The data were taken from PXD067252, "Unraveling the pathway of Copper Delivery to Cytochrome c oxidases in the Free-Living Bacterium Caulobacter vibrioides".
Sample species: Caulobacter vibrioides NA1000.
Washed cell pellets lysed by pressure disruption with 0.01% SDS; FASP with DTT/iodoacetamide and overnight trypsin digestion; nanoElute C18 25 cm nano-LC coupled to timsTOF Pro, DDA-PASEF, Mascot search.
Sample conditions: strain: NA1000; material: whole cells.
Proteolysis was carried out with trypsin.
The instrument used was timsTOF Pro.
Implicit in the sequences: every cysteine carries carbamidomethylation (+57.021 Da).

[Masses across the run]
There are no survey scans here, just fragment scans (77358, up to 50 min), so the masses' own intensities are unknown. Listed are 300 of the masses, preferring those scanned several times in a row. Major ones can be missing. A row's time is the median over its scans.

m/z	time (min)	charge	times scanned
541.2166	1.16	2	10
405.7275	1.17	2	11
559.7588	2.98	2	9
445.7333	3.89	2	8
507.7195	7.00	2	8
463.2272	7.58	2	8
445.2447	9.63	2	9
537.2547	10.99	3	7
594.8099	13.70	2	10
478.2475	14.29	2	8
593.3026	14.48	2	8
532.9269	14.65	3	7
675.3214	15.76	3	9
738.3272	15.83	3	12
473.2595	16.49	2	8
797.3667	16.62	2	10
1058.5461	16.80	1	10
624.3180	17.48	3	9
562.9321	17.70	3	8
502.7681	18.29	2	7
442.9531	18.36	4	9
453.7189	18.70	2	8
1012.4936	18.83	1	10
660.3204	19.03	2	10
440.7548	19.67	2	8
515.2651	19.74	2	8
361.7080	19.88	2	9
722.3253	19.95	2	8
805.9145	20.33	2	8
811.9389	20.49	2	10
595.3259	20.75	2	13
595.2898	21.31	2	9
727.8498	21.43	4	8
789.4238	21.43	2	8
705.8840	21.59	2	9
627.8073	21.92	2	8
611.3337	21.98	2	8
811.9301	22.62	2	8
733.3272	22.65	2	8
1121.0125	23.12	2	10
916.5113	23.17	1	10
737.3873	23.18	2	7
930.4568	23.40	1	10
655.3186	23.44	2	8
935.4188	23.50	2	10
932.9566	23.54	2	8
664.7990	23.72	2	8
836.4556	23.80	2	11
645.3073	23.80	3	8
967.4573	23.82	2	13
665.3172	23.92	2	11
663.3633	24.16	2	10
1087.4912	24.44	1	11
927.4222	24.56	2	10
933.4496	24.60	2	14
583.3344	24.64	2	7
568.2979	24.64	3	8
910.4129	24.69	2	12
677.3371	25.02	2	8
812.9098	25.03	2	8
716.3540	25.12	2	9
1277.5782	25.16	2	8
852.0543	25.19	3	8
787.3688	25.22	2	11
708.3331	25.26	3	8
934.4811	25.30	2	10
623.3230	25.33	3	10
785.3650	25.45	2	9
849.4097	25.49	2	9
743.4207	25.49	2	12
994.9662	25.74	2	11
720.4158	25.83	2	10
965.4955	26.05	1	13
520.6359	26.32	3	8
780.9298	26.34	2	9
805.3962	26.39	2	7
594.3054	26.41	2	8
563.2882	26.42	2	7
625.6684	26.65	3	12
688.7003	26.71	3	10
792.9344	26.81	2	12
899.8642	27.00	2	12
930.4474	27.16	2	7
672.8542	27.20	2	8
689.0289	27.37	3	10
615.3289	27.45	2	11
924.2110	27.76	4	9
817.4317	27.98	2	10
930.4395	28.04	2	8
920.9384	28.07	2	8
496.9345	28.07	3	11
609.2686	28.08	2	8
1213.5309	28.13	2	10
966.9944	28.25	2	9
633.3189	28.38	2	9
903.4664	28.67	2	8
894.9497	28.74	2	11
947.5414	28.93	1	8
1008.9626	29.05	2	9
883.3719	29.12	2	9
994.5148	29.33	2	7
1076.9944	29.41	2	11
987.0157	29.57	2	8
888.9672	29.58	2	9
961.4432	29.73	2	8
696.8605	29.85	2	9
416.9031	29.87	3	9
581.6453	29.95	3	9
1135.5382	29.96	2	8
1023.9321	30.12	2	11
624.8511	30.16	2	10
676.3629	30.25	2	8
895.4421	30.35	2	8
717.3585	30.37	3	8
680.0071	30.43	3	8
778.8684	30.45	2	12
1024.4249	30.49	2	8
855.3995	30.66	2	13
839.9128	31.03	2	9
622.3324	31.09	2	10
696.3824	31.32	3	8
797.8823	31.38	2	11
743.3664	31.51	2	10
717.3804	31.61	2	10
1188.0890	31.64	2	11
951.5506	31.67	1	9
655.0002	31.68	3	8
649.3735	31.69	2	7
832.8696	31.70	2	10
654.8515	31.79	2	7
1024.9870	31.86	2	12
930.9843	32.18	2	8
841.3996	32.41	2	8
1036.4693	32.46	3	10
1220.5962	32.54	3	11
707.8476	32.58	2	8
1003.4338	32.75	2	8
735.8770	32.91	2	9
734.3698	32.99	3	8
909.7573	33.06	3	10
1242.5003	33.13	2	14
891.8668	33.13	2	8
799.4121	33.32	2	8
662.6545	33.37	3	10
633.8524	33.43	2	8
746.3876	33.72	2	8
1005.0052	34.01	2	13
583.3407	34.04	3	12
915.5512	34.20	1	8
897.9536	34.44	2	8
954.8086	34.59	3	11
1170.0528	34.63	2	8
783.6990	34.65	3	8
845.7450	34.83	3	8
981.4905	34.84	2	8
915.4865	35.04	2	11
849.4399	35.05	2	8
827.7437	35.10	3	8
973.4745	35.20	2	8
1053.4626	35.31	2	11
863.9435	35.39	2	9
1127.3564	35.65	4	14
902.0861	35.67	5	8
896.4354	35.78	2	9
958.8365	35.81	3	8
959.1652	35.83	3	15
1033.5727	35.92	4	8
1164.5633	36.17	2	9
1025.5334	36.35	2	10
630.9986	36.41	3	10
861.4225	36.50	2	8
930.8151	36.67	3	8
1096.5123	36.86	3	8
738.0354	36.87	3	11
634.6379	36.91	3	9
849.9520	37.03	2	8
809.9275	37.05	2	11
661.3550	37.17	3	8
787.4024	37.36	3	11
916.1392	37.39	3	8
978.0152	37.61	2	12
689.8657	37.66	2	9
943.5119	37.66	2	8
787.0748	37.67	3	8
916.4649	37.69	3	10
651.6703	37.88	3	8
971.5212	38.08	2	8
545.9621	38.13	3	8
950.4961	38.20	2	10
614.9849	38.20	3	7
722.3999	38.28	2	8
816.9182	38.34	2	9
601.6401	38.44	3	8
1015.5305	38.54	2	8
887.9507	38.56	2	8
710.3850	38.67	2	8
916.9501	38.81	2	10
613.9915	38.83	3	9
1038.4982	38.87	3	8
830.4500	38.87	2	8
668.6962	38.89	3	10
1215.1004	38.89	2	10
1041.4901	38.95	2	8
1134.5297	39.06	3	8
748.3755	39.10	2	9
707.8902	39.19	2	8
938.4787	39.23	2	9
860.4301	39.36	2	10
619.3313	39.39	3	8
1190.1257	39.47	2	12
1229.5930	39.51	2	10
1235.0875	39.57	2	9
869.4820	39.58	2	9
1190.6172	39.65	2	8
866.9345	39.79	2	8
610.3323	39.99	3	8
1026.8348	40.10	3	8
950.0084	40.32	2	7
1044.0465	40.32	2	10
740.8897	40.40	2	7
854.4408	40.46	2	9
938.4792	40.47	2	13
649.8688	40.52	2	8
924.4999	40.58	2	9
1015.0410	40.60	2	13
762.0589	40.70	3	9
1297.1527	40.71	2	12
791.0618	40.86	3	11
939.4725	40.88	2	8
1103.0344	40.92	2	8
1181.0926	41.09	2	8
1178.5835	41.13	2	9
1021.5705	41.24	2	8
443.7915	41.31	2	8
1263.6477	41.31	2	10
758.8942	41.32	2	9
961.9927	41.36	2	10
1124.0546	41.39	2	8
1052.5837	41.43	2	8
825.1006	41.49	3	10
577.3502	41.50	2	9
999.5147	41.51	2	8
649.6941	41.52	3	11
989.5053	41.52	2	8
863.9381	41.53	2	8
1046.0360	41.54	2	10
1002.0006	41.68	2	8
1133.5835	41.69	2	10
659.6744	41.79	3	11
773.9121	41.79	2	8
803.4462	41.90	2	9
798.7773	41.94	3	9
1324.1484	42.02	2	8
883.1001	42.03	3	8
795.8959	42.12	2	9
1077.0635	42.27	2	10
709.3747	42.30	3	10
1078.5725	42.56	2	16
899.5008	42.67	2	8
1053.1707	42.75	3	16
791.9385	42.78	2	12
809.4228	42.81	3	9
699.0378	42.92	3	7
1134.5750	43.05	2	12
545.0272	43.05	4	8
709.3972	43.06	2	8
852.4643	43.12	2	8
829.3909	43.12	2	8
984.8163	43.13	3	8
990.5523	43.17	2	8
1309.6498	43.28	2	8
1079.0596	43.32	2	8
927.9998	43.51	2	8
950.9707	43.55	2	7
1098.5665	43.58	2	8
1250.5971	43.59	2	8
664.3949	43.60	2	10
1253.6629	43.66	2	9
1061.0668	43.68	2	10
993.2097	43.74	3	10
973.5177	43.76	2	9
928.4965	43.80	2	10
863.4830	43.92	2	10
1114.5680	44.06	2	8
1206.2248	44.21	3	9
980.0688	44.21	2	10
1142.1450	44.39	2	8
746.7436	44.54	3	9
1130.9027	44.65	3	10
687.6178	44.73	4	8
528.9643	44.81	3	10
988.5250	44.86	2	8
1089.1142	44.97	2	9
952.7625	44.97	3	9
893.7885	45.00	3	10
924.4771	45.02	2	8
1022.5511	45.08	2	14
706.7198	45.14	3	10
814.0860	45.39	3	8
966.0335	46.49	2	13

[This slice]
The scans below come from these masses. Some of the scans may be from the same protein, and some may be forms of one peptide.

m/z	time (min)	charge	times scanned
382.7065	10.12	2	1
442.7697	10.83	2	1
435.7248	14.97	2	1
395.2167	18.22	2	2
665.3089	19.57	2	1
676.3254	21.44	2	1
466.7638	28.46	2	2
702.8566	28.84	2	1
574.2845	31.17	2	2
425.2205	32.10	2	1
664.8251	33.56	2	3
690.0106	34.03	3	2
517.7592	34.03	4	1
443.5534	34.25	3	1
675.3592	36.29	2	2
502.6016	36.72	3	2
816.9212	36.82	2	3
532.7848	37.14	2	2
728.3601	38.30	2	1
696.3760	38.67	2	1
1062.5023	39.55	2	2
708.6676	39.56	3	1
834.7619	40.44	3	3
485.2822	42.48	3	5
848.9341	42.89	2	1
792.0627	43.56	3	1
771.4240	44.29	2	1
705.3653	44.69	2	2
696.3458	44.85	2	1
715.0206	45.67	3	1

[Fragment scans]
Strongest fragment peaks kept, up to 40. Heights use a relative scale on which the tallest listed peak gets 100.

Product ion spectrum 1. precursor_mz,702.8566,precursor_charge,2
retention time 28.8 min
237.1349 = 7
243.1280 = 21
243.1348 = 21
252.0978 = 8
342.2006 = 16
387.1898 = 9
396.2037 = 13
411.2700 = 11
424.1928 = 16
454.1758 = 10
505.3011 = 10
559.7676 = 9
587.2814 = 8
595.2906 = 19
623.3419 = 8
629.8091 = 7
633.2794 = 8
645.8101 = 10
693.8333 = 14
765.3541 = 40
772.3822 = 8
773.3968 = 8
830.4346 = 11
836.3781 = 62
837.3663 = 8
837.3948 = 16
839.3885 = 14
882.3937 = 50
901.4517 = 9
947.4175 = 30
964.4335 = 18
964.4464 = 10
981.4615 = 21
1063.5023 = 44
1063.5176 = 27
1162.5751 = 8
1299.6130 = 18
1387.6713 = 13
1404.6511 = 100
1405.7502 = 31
Explained peaks: 765.3541 [y6]; 836.3781 [y7]; 964.4464 [y8]; 1063.5023 [y9]; 1162.5751 [y10]; 243.1348 [b2]; 342.2006 [b3]; 633.2794 [y5-NH3]; 772.3822 [y7-CH4SO]; 947.4175 [y8-NH3]; 629.8091 [y11-NH3^2+]; 623.3419 [b6-NH3]
Peptide call: ELVVQADQM(ox)DLK [high, 90%]
Protein: D-cysteine desulfhydrase (CCNA_02112, A0A0H3CB47)

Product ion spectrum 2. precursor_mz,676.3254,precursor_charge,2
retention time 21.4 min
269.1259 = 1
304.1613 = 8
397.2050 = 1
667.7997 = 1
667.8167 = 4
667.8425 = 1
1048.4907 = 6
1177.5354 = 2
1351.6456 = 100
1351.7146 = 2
Explained peaks: 304.1613 [y2]; 1048.4907 [b10]; 1177.5354 [b11]; 667.8167 [parent-NH3^2+]; 1351.6456 [parent]
Peptide call: RPGMYIGGTDER [low, 60%] or none of these [low, 40%]
Protein: DNA topoisomerase 4 subunit B (parE, O54479), if the peptide is right

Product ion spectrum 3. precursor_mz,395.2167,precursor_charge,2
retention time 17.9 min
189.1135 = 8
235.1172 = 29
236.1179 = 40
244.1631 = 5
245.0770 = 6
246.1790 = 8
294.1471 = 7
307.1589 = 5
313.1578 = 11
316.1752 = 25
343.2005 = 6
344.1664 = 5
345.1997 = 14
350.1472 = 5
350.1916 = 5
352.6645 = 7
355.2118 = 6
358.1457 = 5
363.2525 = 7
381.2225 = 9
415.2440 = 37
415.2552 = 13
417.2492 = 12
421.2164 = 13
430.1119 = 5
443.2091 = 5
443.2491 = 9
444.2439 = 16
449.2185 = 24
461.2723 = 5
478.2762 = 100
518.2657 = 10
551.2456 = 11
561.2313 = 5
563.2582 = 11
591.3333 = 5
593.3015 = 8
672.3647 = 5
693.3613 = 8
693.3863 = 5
Explained peaks: 244.1631 [y2]; 381.2225 [y3]; 478.2762 [y4]; 593.3015 [y5]; 294.1471 [b3-H2O]; 313.1578 [b6-H2O^2+]; 350.1472 [internal-DPH]
Peptide call: PVDPHPK [high, 90%]
Protein: DNA topoisomerase 4 subunit B (parE, O54479)

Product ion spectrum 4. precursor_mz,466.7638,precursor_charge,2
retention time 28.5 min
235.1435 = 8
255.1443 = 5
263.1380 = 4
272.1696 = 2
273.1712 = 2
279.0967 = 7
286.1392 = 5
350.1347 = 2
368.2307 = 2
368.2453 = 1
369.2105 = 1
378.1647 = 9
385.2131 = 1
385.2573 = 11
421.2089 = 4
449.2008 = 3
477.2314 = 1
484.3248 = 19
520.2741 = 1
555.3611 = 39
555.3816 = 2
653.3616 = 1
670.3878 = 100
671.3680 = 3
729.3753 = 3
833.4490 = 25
Explained peaks: 272.1696 [y2]; 385.2573 [y3]; 484.3248 [y4]; 555.3611 [y5]; 670.3878 [y6]; 833.4490 [y7]; 263.1380 [b2]; 378.1647 [b3]; 449.2008 [b4]; 255.1443 [y2-NH3]; 368.2307 [y3-NH3]; 653.3616 [y6-NH3]; 235.1435 [a2]; 421.2089 [a4]; 279.0967 [internal-YD]; 286.1392 [internal-DAV]; 350.1347 [internal-YDA]
Peptide call: VYDAVIPR [very high, 99%]
Protein: Chromosome partitioning protein ParA (parA, B8GW31)

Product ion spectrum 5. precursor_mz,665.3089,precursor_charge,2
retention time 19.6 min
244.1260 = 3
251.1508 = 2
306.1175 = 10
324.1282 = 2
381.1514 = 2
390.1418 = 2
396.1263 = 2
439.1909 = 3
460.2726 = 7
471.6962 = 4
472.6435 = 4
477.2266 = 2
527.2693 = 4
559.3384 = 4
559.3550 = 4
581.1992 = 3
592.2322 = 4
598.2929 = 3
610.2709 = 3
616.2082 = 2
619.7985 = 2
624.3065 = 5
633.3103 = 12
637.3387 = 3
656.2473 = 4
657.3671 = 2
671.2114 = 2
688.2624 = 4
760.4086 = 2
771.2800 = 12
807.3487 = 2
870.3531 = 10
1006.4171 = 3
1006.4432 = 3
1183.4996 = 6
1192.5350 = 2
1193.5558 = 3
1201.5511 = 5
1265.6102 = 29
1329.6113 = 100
Explained peaks: 460.2726 [y4]; 559.3384 [y5]; 1192.5350 [y12]; 324.1282 [b3]; 381.1514 [b4]; 656.2473 [b7]; 771.2800 [b8]; 870.3531 [b9]; 1183.4996 [b12]; 306.1175 [b3-H2O]; 1006.4171 [b11-CH4SO]; 633.3103 [parent-CH4SO^2+]; 1329.6113 [parent]
Peptide call: HGEGGM(ox)ADVAELK [very high, 99%]
Protein: Adenosine 5'-monophosphoramidase (CCNA_02555, A0A0H3CAT7)

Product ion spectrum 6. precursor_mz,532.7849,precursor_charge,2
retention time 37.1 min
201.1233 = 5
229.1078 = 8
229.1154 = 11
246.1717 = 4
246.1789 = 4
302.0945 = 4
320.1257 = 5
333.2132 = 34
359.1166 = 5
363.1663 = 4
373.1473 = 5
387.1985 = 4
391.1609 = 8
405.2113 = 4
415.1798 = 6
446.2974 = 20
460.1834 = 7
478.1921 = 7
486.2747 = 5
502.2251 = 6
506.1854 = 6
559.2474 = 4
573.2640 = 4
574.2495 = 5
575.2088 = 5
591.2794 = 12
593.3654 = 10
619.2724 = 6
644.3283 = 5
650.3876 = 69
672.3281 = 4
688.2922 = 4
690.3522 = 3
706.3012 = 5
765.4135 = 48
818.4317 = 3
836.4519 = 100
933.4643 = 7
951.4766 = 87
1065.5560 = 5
Explained peaks: 246.1789 [y2]; 333.2132 [y3]; 446.2974 [y4]; 593.3654 [y5]; 650.3876 [y6]; 765.4135 [y7]; 836.4519 [y8]; 951.4766 [y9]; 229.1154 [b2]; 415.1798 [b4]; 619.2724 [b6]; 933.4643 [y9-H2O]; 201.1233 [a2]; 591.2794 [a6]; 320.1257 [internal-DGF]; 359.1166 [internal-DADG]; 391.1609 [internal-ADGF]; 405.2113 [internal-GFLS]
Peptide call: LDADGFLSVK [very high, 99%]
Protein: DNA topoisomerase 4 subunit B (parE, O54479)

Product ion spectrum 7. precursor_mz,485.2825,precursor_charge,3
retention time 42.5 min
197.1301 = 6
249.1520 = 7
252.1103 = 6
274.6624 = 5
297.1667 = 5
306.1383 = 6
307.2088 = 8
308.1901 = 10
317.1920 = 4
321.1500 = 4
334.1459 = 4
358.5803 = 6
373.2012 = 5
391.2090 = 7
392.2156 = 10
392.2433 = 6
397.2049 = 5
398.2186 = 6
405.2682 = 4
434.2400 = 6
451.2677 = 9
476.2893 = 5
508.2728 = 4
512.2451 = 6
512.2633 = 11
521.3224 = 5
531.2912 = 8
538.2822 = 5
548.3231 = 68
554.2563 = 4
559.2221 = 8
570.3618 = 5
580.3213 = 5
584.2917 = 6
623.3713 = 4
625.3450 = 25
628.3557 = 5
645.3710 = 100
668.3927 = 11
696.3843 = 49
Explained peaks: 451.2677 [y3]; 548.3231 [y4]; 274.6624 [y4^2+]; 645.3710 [y5]; 252.1103 [b3]; 512.2633 [b5]; 625.3450 [b6]; 696.3843 [b7]; 321.1500 [y2-NH3]; 434.2400 [y3-NH3]; 531.2912 [y4-NH3]; 628.3557 [y5-NH3]; 668.3927 [a7]; 398.2186 [internal-HLF]
Peptide call: GGHLFLALPPLYR [very high, 99%]
Protein: DNA topoisomerase 4 subunit B (parE, O54479)

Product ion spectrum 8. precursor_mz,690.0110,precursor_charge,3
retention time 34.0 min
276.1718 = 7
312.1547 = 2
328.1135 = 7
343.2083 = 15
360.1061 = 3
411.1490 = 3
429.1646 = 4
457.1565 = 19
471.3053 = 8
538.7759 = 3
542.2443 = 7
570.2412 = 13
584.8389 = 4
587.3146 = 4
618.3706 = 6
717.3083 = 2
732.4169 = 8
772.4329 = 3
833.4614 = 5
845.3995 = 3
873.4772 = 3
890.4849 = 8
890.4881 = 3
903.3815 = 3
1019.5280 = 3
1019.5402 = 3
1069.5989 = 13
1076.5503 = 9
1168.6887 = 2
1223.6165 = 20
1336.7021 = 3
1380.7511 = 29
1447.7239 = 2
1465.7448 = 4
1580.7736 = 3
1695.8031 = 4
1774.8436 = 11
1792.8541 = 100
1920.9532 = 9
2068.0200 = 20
Explained peaks: 343.2083 [y3]; 471.3053 [y4]; 618.3706 [y5]; 732.4169 [y6]; 833.4614 [y7]; 890.4849 [y8]; 1019.5280 [y9]; 1076.5503 [y10]; 538.7759 [y10^2+]; 1223.6165 [y11]; 1336.7021 [y12]; 1465.7448 [y13]; 1580.7736 [y14]; 1695.8031 [y15]; 1792.8541 [y16]; 1920.9532 [y17]; 276.1718 [b2]; 845.3995 [b7]; 1447.7239 [y13-H2O]; 1774.8436 [y16-H2O]; 717.3083 [b13-NH3^2+]; 2068.0200 [parent]; 328.1135 [internal-PDD]; 360.1061 [internal-DDE]; 457.1565 [internal-PDDE]; 570.2412 [internal-PDDEI]
Peptide call: FKPDDEIFGEGTNFKPAR [very high, 99%]
Protein: DNA topoisomerase 4 subunit B (parE, O54479)

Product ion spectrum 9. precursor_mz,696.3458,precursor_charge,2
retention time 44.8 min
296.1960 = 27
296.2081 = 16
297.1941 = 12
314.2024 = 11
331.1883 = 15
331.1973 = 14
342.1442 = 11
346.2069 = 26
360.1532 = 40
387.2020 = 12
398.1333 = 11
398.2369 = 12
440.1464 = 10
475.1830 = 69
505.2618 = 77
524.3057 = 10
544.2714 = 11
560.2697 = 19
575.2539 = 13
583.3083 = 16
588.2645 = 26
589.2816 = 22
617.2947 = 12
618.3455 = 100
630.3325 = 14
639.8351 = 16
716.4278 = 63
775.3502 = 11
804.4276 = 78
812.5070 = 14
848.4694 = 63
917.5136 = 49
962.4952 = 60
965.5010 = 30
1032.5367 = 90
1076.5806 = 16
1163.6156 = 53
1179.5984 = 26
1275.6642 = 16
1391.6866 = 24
Explained peaks: 331.1973 [y3]; 505.2618 [y5]; 618.3455 [y6]; 804.4276 [y7]; 917.5136 [y8]; 1032.5367 [y9]; 1179.5984 [y10]; 360.1532 [b3]; 475.1830 [b4]; 588.2645 [b5]; 342.1442 [b3-H2O]; 560.2697 [a5]; 1391.6866 [parent]; 387.2020 [internal-WLS]
Peptide call: DPFDLWLSSSPK [very high, 99%]
Protein: DNA topoisomerase 4 subunit B (parE, O54479)

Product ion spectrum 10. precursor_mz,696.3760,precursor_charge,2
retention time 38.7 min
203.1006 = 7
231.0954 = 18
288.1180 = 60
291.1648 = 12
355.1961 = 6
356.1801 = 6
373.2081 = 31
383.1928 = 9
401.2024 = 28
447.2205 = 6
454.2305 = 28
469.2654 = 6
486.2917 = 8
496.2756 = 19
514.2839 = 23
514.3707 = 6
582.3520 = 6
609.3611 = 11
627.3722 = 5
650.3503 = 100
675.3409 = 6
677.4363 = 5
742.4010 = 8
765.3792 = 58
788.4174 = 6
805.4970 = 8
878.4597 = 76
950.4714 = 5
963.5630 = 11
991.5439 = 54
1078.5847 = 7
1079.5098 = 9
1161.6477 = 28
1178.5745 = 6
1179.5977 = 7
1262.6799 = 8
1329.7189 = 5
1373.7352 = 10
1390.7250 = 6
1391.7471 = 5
Explained peaks: 291.1648 [y3]; 454.2305 [y4]; 650.3503 [y6]; 765.3792 [y7]; 383.1928 [y7^2+]; 878.4597 [y8]; 991.5439 [y9]; 496.2756 [y9^2+]; 1161.6477 [y11]; 231.0954 [b2]; 288.1180 [b3]; 401.2024 [b4]; 514.2839 [b5]; 627.3722 [b6]; 742.4010 [b7]; 609.3611 [b6-H2O]; 203.1006 [a2]; 373.2081 [a4]; 486.2917 [a5]; 1391.7471 [parent]; 447.2205 [internal-PVYS]
Peptide call: TEGLLLDPVYSGK [very high, 99%]
Protein: D-cysteine desulfhydrase (CCNA_02112, A0A0H3CB47)

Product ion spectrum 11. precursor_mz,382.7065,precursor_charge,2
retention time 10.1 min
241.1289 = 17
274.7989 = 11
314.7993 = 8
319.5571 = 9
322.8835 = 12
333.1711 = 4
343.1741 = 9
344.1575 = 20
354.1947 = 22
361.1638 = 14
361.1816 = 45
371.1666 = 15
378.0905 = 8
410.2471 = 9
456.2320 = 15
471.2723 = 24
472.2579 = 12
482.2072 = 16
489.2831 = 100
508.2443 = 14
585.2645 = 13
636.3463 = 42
Explained peaks: 361.1816 [y3]; 489.2831 [y4]; 636.3463 [y5]; 354.1947 [y6^2+]; 343.1741 [y3-H2O]; 344.1575 [y3-NH3]; 471.2723 [y4-H2O]; 472.2579 [y4-NH3]
Peptide call: GAFKGER [very high, 99%]
Protein: D-cysteine desulfhydrase (CCNA_02112, A0A0H3CB47)

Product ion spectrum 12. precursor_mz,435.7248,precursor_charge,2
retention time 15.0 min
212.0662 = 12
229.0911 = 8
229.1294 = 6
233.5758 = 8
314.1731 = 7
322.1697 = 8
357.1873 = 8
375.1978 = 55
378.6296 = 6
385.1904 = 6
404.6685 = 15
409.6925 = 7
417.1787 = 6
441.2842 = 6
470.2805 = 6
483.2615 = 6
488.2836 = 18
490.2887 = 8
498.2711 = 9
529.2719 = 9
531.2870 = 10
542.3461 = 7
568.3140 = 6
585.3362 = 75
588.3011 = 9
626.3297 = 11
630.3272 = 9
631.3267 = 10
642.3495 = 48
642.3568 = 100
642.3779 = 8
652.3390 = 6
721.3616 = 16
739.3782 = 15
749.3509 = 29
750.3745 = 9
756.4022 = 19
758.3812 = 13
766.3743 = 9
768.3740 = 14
Explained peaks: 375.1978 [y3]; 488.2836 [y4]; 585.3362 [y5]; 642.3568 [y6]; 756.4022 [y7]; 229.0911 [b2]; 229.1294 [y2-NH3]; 357.1873 [y3-H2O]; 568.3140 [y5-NH3]; 739.3782 [y7-NH3]; 212.0662 [b2-NH3]; 314.1731 [internal-IEA]
Peptide call: NNGPIEAR [very high, 99%]
Protein: Aminoacyl peptidase (CCNA_02753, A0A0H3C9W9)

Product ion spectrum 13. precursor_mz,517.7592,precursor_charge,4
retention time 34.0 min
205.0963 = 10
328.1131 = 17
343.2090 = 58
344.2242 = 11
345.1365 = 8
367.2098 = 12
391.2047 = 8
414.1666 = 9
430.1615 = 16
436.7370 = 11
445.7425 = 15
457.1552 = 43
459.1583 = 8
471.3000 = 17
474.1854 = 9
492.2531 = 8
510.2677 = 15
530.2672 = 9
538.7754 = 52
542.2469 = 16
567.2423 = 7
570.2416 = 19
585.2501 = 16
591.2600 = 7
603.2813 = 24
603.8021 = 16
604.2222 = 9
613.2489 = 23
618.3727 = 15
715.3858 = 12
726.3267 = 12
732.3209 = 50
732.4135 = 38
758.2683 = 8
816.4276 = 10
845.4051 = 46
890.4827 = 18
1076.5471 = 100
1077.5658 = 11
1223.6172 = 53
The same neutral mass as scan 8, at another charge and at about the same time. Recurring here: that scan's y3, y4, y5, y6, y8, y10, y10^2+ and y11.
Explained peaks: 343.2090 [y3]; 471.3000 [y4]; 618.3727 [y5]; 732.4135 [y6]; 890.4827 [y8]; 445.7425 [y8^2+]; 510.2677 [y9^2+]; 1076.5471 [y10]; 538.7754 [y10^2+]; 1223.6172 [y11]; 603.2813 [b5]; 732.3209 [b6]; 845.4051 [b7]; 715.3858 [y6-NH3]; 436.7370 [y8-H2O^2+]; 530.2672 [y10-NH3^2+]; 603.8021 [y11-NH3^2+]; 205.0963 [internal-FG]; 328.1131 [internal-PDD]; 457.1552 [internal-PDDE]; 570.2416 [internal-PDDEI]
Peptide call: FKPDDEIFGEGTNFKPAR [very high, 99%]
Protein: DNA topoisomerase 4 subunit B (parE, O54479)

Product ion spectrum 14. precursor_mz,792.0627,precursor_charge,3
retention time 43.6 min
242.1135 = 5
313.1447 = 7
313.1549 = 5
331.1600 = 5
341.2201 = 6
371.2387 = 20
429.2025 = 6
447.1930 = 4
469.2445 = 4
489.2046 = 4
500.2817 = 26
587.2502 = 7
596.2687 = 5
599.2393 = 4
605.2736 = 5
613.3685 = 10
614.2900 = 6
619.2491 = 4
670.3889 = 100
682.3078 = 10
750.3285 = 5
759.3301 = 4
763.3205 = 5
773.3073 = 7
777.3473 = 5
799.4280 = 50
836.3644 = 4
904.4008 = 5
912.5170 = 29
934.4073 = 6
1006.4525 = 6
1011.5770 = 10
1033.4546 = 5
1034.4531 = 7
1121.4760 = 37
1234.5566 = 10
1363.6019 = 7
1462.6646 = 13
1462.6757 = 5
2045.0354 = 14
Explained peaks: 371.2387 [y3]; 500.2817 [y4]; 613.3685 [y5]; 670.3889 [y6]; 799.4280 [y7]; 912.5170 [y8]; 1011.5770 [y9]; 331.1600 [b4]; 614.2900 [b7]; 777.3473 [b8]; 1006.4525 [b11]; 1121.4760 [b12]; 1234.5566 [b13]; 1363.6019 [b14]; 1462.6646 [b15]; 242.1135 [b3-H2O]; 313.1549 [b4-H2O]; 596.2687 [b7-H2O]; 759.3301 [b8-H2O]
Peptide call: TASAPGEYSAADIEVLEGLEPVR [very high, 99%]
Protein: DNA topoisomerase 4 subunit B (parE, O54479)

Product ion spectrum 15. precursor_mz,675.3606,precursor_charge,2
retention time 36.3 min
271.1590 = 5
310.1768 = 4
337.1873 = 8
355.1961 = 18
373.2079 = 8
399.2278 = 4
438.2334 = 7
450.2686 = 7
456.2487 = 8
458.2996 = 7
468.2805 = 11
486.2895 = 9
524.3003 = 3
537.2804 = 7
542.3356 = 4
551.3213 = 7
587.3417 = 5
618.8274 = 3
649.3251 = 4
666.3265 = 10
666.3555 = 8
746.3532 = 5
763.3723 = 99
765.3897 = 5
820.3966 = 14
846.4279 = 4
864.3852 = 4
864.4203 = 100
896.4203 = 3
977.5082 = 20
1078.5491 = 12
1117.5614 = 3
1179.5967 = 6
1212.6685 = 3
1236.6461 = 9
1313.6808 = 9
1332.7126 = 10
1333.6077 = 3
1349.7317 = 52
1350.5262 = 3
Explained peaks: 537.2804 [y5]; 666.3265 [y6]; 763.3723 [y7]; 864.4203 [y8]; 977.5082 [y9]; 1078.5491 [y10]; 1179.5967 [y11]; 373.2079 [b4]; 486.2895 [b5]; 587.3417 [b6]; 746.3532 [y7-NH3]; 355.1961 [b4-H2O]; 468.2805 [b5-H2O]; 458.2996 [a5]; 666.3555 [parent-H2O^2+]
Peptide call: GLTTITPESFAGR [very high, 99%]
Protein: DNA topoisomerase 4 subunit B (parE, O54479)

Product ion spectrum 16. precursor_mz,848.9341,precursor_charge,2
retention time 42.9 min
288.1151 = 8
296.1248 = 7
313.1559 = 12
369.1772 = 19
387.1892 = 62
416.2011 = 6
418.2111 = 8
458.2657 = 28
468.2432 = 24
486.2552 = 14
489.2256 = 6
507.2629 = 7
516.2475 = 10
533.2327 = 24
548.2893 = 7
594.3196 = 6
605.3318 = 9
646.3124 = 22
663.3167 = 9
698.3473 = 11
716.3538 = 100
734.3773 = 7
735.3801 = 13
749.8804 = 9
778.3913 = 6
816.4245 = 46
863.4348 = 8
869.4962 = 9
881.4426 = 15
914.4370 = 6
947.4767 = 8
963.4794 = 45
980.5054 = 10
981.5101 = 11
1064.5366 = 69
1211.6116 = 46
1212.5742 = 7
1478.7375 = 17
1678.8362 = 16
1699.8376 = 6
Explained peaks: 418.2111 [y3]; 533.2327 [y4]; 646.3124 [y5]; 816.4245 [y7]; 963.4794 [y8]; 1064.5366 [y9]; 1211.6116 [y10]; 387.1892 [b4]; 486.2552 [b5]; 734.3773 [b7]; 881.4426 [b8]; 980.5054 [b9]; 1478.7375 [y13-H2O]; 369.1772 [b4-H2O]; 468.2432 [b5-H2O]; 716.3538 [b7-H2O]; 863.4348 [b8-H2O]; 458.2657 [a5]; 981.5101 [b9 isotope]
Peptide call: VTEGVFTFVAIDENR [very high, 99%]
Protein: Acyl-CoA hydrolase (CCNA_00190, A0A0H3C666)

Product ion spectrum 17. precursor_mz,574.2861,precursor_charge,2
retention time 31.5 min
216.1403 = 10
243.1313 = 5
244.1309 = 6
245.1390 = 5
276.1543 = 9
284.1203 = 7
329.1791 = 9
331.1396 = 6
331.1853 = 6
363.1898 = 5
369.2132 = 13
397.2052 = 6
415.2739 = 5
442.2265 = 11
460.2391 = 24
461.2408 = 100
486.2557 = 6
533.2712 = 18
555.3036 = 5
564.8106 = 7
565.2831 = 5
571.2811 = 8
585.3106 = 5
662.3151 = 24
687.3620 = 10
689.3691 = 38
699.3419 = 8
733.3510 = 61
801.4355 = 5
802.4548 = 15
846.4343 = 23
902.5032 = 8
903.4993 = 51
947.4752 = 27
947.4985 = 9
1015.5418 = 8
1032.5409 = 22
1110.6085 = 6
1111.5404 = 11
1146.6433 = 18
Explained peaks: 276.1543 [y2]; 533.2712 [y4]; 662.3151 [y5]; 733.3510 [y6]; 846.4343 [y7]; 947.4752 [y8]; 486.2557 [b5]; 284.1203 [b3-H2O]; 397.2052 [b4-H2O]; 565.2831 [parent-H2O^2+]
Peptide call: AETLAEAWEK [very high, 99%]
Protein: Acyl-CoA hydrolase (CCNA_00190, A0A0H3C666)

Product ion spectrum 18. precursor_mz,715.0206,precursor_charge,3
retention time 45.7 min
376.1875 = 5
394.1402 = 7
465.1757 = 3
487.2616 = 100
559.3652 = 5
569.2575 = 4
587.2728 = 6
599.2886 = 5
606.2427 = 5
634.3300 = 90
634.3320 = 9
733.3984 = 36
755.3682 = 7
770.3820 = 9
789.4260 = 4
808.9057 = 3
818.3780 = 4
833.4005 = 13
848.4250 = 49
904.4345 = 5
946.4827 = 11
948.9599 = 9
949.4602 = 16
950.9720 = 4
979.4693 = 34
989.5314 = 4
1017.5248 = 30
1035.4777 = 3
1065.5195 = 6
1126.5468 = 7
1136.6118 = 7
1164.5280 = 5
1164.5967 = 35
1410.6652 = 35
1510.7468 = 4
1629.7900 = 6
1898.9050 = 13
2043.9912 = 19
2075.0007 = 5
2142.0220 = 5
Explained peaks: 487.2616 [y4]; 634.3300 [y5]; 733.3984 [y6]; 848.4250 [y7]; 979.4693 [y8]; 1126.5468 [y9]; 599.2886 [y10^2+]; 948.9599 [y16^2+]; 2043.9912 [y17]; 376.1875 [b3]; 606.2427 [b5]; 833.4005 [b7]; 946.4827 [b8]; 1017.5248 [b9]; 1164.5967 [b10]; 1410.6652 [b12]; 755.3682 [b13^2+]; 989.5314 [a9]; 394.1402 [internal-FMD]; 949.4602 [y16^2+ isotope]
Peptide call: VFEDDKVLAFMDVFPQSR [very high, 99%]
Protein: Adenosine 5'-monophosphoramidase (CCNA_02555, A0A0H3CAT7)

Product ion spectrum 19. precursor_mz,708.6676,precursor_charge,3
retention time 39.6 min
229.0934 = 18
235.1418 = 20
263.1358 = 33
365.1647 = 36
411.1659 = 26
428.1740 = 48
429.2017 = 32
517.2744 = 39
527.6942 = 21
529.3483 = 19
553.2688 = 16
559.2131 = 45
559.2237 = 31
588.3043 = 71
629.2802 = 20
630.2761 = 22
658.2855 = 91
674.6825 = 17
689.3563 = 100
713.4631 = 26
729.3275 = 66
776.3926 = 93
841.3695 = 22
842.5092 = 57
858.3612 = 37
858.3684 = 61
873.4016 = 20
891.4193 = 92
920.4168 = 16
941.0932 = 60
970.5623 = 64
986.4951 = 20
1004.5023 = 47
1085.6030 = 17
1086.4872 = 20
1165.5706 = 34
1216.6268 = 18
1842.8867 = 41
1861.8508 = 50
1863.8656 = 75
Explained peaks: 517.2744 [y4]; 588.3043 [y5]; 689.3563 [y6]; 776.3926 [y7]; 891.4193 [y8]; 1004.5023 [y9]; 1861.8508 [y18]; 263.1358 [b2]; 920.4168 [b9]; 873.4016 [y8-H2O]; 986.4951 [y9-H2O]; 235.1418 [a2]; 428.1740 [internal-PGGTD]; 559.2131 [internal-PGGTDM]
Peptide call: YVPGGTDMVAELDSTAENVR [high, 90%]
Protein: D-cysteine desulfhydrase (CCNA_02112, A0A0H3CB47)
Likely co-fragmented peptide: EAMDGAEALQILR, charge 2, m/z 708.86; its peaks: 529.3483 [y4]; 713.4631 [y6]; 842.5092 [y7]; 970.5623 [y9]; 1216.6268 [y11]

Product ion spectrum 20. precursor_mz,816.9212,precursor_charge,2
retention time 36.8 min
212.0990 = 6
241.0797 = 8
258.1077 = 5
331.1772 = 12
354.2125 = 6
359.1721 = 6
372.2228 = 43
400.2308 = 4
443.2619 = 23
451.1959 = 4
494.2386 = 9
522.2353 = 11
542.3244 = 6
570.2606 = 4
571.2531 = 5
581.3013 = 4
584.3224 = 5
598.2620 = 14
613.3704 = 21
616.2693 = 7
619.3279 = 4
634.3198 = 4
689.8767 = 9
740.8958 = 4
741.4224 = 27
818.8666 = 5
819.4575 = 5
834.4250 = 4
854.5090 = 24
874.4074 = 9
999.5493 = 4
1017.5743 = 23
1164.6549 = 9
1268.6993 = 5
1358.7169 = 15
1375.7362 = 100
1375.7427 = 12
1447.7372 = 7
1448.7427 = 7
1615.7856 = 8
Explained peaks: 372.2228 [y4]; 443.2619 [y5]; 542.3244 [y6]; 613.3704 [y7]; 741.4224 [y8]; 854.5090 [y9]; 1017.5743 [y10]; 1164.6549 [y11]; 1375.7362 [y13]; 258.1077 [b2]; 616.2693 [b5]; 354.2125 [y4-H2O]; 1358.7169 [y13-NH3]; 241.0797 [b2-NH3]; 451.1959 [b4-H2O]; 598.2620 [b5-H2O]; 874.4074 [b7-H2O]; 359.1721 [internal-PNF]; 522.2353 [internal-PNFY]
Peptide call: EQPNFYIQAVAPGAK [very high, 99%]
Protein: Aminoacyl peptidase (CCNA_02753, A0A0H3C9W9)

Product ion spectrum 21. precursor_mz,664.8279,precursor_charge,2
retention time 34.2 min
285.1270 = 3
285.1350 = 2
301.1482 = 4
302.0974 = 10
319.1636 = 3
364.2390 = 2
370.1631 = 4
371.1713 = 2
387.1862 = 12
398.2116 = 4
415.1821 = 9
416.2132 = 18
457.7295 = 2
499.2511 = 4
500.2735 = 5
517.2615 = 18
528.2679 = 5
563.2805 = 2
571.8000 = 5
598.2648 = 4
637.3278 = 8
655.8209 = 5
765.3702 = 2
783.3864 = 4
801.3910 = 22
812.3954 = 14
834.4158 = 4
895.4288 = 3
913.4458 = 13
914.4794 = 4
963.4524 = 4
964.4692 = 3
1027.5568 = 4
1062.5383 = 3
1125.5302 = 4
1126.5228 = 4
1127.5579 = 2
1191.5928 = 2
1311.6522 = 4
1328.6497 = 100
Explained peaks: 319.1636 [y3]; 416.2132 [y4]; 517.2615 [y5]; 801.3910 [y7]; 914.4794 [y8]; 1027.5568 [y9]; 571.8000 [y10^2+]; 302.0974 [b3]; 415.1821 [b4]; 528.2679 [b5]; 812.3954 [b7]; 913.4458 [b8]; 1125.5302 [b10]; 301.1482 [y3-H2O]; 499.2511 [y5-H2O]; 783.3864 [y7-H2O]; 563.2805 [y10-NH3^2+]; 895.4288 [b8-H2O]; 387.1862 [a4]; 500.2735 [a5]; 655.8209 [parent-H2O^2+]; 1328.6497 [parent]; 285.1350 [internal-HF]
Peptide call: GEDLLHFTPDGK [very high, 99%]
Protein: Aminoacyl peptidase (CCNA_02753, A0A0H3C9W9)

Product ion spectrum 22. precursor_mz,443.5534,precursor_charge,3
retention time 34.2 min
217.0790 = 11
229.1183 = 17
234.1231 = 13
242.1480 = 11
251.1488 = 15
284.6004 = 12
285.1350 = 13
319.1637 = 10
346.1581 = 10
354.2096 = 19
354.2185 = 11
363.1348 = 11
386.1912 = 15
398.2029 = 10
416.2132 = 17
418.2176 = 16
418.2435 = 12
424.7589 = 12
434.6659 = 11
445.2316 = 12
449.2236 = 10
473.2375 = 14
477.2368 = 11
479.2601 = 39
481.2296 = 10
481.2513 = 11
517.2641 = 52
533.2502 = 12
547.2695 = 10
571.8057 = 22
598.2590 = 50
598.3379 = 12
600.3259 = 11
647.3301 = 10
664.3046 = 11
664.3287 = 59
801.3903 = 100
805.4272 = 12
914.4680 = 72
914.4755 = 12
The same neutral mass as scan 21, in a different charge state and at about the same time. Recurring here: that scan's y3, y4, y5, y7, y8 and y10^2+.
Explained peaks: 319.1637 [y3]; 416.2132 [y4]; 517.2641 [y5]; 664.3287 [y6]; 801.3903 [y7]; 914.4755 [y8]; 571.8057 [y10^2+]; 398.2029 [y4-H2O]; 449.2236 [y8-NH3^2+]; 479.2601 [internal-DLLH]
Peptide call: GEDLLHFTPDGK [very high, 99%]
Protein: Aminoacyl peptidase (CCNA_02753, A0A0H3C9W9)

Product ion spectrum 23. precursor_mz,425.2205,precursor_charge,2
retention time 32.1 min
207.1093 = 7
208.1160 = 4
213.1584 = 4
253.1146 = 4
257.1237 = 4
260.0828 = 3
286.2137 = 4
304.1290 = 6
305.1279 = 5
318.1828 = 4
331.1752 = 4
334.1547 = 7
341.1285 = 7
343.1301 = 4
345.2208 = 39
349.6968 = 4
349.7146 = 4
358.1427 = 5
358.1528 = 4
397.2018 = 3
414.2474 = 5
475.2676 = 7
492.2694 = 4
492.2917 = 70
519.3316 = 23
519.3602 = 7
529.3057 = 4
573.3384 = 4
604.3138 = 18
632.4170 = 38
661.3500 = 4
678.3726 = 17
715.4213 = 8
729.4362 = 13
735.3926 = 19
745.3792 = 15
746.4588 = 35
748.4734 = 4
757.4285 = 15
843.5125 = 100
Explained peaks: 345.2208 [y3]; 492.2917 [y4]; 678.3726 [y5]; 735.3926 [y6]; 358.1528 [b3]; 475.2676 [y4-NH3]; 661.3500 [y5-NH3]; 331.1752 [y5-NH3^2+]; 341.1285 [b3-NH3]; 318.1828 [internal-FVA]
Peptide call: NGWFVAR [very high, 98%]
Protein: 3'(2'),5'-bisphosphate nucleotidase CysQ (cysQ, A0A0H3CCK9)

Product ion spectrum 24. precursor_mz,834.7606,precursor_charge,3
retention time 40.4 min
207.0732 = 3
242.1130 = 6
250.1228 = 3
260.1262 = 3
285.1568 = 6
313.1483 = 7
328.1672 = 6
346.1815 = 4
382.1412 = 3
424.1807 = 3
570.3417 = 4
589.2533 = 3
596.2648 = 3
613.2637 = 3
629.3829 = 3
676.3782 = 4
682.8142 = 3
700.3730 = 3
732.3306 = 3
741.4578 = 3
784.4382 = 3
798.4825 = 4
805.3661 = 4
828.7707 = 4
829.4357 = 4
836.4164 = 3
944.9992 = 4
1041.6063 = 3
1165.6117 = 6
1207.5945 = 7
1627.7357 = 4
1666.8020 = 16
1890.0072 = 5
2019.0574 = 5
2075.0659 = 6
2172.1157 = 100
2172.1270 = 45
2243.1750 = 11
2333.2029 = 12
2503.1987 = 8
Explained peaks: 741.4578 [y6]; 798.4825 [y7]; 570.3417 [y10^2+]; 784.4382 [y14^2+]; 944.9992 [y17^2+]; 2075.0659 [y19]; 2172.1157 [y20]; 2243.1750 [y21]; 1165.6117 [y22^2+]; 260.1262 [b3]; 242.1130 [b3-H2O]; 313.1483 [b4-H2O]; 596.2648 [b7-H2O]; 828.7707 [parent-H2O^3+]
Peptide call: TASAPGEYSAADIEVLEGLEPVRK [high, 90%]
Protein: DNA topoisomerase 4 subunit B (parE, O54479)

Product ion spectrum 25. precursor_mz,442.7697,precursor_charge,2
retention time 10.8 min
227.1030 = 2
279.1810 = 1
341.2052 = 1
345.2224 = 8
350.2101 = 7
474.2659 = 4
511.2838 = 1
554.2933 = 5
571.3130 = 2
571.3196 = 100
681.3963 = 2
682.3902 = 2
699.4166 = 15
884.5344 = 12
Explained peaks: 345.2224 [y3]; 474.2659 [y4]; 571.3196 [y5]; 699.4166 [y6]; 350.2101 [y6^2+]; 554.2933 [y5-NH3]; 681.3963 [y6-H2O]; 682.3902 [y6-NH3]; 341.2052 [y6-H2O^2+]; 884.5344 [parent]; 227.1030 [internal-PE]
Peptide call: GKKPEIGR [very high, 99%]
Protein: DNA topoisomerase 4 subunit B (parE, O54479)

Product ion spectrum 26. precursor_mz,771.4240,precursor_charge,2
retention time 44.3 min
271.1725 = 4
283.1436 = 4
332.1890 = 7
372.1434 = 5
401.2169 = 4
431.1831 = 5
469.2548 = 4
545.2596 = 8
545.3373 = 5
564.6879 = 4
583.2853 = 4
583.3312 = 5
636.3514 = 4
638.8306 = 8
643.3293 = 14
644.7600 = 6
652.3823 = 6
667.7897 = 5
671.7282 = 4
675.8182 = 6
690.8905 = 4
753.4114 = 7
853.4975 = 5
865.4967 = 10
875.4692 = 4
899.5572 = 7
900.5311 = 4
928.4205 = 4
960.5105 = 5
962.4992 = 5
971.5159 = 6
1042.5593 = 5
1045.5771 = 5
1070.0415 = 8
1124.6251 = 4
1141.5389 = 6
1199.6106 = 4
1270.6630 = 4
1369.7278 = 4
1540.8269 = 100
Explained peaks: 332.1890 [y4]; 469.2548 [y5]; 1042.5593 [y10]; 1270.6630 [y12]; 960.5105 [b9]; 1124.6251 [y11-NH3]
Peptide call: SALEVIM(ox)TVLHAGGK [high, 90%]
Protein: DNA topoisomerase 4 subunit B (parE, O54479)

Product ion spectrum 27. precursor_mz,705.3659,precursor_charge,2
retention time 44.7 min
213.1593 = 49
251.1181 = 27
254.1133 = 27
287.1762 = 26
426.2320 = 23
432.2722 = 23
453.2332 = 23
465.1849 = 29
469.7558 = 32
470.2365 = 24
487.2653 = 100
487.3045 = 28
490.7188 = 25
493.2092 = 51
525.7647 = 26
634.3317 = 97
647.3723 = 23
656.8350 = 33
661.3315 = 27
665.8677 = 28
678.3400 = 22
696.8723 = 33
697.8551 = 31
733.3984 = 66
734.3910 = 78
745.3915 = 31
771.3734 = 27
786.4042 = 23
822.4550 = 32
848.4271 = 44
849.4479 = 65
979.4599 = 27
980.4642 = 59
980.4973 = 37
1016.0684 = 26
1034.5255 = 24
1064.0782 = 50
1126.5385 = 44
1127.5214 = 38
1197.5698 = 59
Against scan 18, this peptide measures about 733.32 Da lighter. Recurring here: scan 18's y4, y5, y6, y7, y8 and y9. Moved by the same mass: scan 18's b8 to 213.1593 (b2 here).
Explained peaks: 487.2653 [y4]; 634.3317 [y5]; 733.3984 [y6]; 848.4271 [y7]; 979.4599 [y8]; 1126.5385 [y9]; 1197.5698 [y10]; 213.1593 [b2]; 470.2365 [y4-NH3]; 493.2092 [internal-FMDV]
Peptide call: VLAFMDVFPQSR [very high, 99%]
Protein: Adenosine 5'-monophosphoramidase (CCNA_02555, A0A0H3CAT7)

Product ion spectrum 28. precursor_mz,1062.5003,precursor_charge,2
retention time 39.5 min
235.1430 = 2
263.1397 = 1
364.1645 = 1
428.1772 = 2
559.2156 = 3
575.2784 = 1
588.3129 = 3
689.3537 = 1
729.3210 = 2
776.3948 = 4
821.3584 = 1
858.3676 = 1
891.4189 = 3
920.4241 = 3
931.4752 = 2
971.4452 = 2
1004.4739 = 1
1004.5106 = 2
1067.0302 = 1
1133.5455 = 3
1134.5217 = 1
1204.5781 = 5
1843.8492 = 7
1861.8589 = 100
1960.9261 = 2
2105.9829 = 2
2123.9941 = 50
The same neutral mass as scan 19, at another charge and at about the same time. Recurring here: scan 19's b2, b9, y5, y6, y7, y8, y9 and y18.
Explained peaks: 588.3129 [y5]; 689.3537 [y6]; 776.3948 [y7]; 891.4189 [y8]; 1004.5106 [y9]; 1133.5455 [y10]; 1204.5781 [y11]; 1861.8589 [y18]; 1960.9261 [y19]; 263.1397 [b2]; 575.2784 [b6]; 821.3584 [b8]; 920.4241 [b9]; 1843.8492 [y18-H2O]; 235.1430 [a2]; 2123.9941 [parent]; 428.1772 [internal-PGGTD]; 559.2156 [internal-PGGTDM]
Peptide call: YVPGGTDMVAELDSTAENVR [very high, 99%]
Protein: D-cysteine desulfhydrase (CCNA_02112, A0A0H3CB47)

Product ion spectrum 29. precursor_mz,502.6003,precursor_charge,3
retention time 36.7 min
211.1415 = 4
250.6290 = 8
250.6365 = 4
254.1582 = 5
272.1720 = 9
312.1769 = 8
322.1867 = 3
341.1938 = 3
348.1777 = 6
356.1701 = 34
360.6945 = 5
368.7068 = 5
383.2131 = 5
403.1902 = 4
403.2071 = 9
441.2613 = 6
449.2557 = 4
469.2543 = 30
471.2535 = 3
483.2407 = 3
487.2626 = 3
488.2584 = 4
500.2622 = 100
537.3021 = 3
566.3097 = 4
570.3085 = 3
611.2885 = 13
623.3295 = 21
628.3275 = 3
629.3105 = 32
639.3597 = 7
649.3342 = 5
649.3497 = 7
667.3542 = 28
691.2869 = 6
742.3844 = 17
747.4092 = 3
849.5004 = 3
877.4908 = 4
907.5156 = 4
Explained peaks: 272.1720 [y2]; 403.2071 [y3]; 500.2622 [y4]; 250.6365 [y4^2+]; 629.3105 [y5]; 742.3844 [y6]; 356.1701 [b3]; 469.2543 [b4]; 566.3097 [b5]; 667.3542 [b6]; 877.4908 [b8]; 254.1582 [y2-H2O]; 483.2407 [y4-NH3]; 611.2885 [y5-H2O]; 649.3497 [b6-H2O]; 441.2613 [a4]; 639.3597 [a6]; 849.5004 [a8]; 211.1415 [internal-LP]; 322.1867 [internal-AHL]
Peptide call: FAHLPTPLEPMPR [very high, 99%]
Protein: D-cysteine desulfhydrase (CCNA_02112, A0A0H3CB47)

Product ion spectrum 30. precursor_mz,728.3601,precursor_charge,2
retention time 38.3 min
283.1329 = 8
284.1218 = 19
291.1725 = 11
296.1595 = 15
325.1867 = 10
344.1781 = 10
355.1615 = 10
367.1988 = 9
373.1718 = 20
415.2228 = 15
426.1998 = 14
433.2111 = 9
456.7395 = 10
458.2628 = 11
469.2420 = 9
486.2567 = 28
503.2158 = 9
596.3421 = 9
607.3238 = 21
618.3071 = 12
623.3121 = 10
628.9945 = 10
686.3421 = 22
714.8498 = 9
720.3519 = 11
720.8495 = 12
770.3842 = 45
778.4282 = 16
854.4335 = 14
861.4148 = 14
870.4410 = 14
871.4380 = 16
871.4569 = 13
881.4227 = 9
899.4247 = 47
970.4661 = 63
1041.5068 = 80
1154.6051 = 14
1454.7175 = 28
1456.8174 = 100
Explained peaks: 607.3238 [y5]; 770.3842 [y6]; 899.4247 [y7]; 970.4661 [y8]; 1041.5068 [y9]; 1154.6051 [y10]; 415.2228 [b4]; 486.2567 [b5]; 686.3421 [b7]; 881.4227 [y7-H2O]; 284.1218 [b3-H2O]; 458.2628 [a5]; 433.2111 [internal-GFDL]
Peptide call: ATELAAEYGFDLR [very high, 99%]
Protein: 3'(2'),5'-bisphosphate nucleotidase CysQ (cysQ, A0A0H3CCK9)

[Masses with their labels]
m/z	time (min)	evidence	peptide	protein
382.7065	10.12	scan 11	GAFKGER	D-cysteine desulfhydrase (A0A0H3CB47)
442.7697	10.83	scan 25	GKKPEIGR	parE
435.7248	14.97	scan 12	NNGPIEAR	Aminoacyl peptidase (A0A0H3C9W9)
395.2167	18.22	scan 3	PVDPHPK	parE
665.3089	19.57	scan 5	HGEGGM(ox)ADVAELK	Adenosine 5'-monophosphoramidase (A0A0H3CAT7)
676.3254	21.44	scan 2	RPGMYIGGTDER (uncertain)	parE, if the peptide is right
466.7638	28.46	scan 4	VYDAVIPR	parA
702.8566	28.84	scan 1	ELVVQADQM(ox)DLK	D-cysteine desulfhydrase (A0A0H3CB47)
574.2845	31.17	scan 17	AETLAEAWEK	Acyl-CoA hydrolase (A0A0H3C666)
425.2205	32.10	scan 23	NGWFVAR	cysQ
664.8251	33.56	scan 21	GEDLLHFTPDGK	Aminoacyl peptidase (A0A0H3C9W9)
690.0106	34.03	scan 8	FKPDDEIFGEGTNFKPAR	parE
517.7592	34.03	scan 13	FKPDDEIFGEGTNFKPAR	parE
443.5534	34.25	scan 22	GEDLLHFTPDGK	Aminoacyl peptidase (A0A0H3C9W9)
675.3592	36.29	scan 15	GLTTITPESFAGR	parE
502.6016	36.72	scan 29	FAHLPTPLEPMPR	D-cysteine desulfhydrase (A0A0H3CB47)
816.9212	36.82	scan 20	EQPNFYIQAVAPGAK	Aminoacyl peptidase (A0A0H3C9W9)
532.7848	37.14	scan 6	LDADGFLSVK	parE
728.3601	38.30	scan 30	ATELAAEYGFDLR	cysQ
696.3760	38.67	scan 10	TEGLLLDPVYSGK	D-cysteine desulfhydrase (A0A0H3CB47)
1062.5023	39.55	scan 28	YVPGGTDMVAELDSTAENVR	D-cysteine desulfhydrase (A0A0H3CB47)
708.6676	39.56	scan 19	YVPGGTDMVAELDSTAENVR	D-cysteine desulfhydrase (A0A0H3CB47)
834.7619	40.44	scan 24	TASAPGEYSAADIEVLEGLEPVRK	parE
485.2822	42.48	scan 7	GGHLFLALPPLYR	parE
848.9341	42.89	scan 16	VTEGVFTFVAIDENR	Acyl-CoA hydrolase (A0A0H3C666)
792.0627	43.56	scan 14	TASAPGEYSAADIEVLEGLEPVR	parE
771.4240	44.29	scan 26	SALEVIM(ox)TVLHAGGK	parE
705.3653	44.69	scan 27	VLAFMDVFPQSR	Adenosine 5'-monophosphoramidase (A0A0H3CAT7)
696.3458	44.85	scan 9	DPFDLWLSSSPK	parE
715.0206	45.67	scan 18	VFEDDKVLAFMDVFPQSR	Adenosine 5'-monophosphoramidase (A0A0H3CAT7)

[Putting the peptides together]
- Scans 1, 10, 11, 19, 28 and 29: 5 peptides of D-cysteine desulfhydrase (CCNA_02112, A0A0H3CB47). These scans cover residues 11-23, 125-144, 172-183, 279-291 and 303-309 of its 333 residues.
- Scans 3, 6, 7, 8, 9, 13, 14, 15, 24, 25 and 26: 10 peptides of DNA topoisomerase 4 subunit B (parE, O54479). These scans cover residues 48-71, 112-121, 128-134, 139-153, 219-236, 288-300, 415-426, 582-594 and 620-627 of its 695 residues. Scan 2 may belong here too.
- Scans 5, 18 and 27: 3 peptides of Adenosine 5'-monophosphoramidase (CCNA_02555, A0A0H3CAT7). These scans cover residues 26-43 and 122-134 of its 144 residues.
- Scans 12, 20, 21 and 22: 3 peptides of Aminoacyl peptidase (CCNA_02753, A0A0H3C9W9). These scans cover residues 91-98, 446-457 and 519-533 of its 819 residues.
- Scans 16 and 17: 2 peptides of Acyl-CoA hydrolase (CCNA_00190, A0A0H3C666). These scans cover residues 12-21 and 124-138 of its 144 residues.
- Scans 23 and 30: 2 peptides of 3'(2'),5'-bisphosphate nucleotidase CysQ (cysQ, A0A0H3CCK9). These scans cover residues 179-191 and 255-261 of its 265 residues.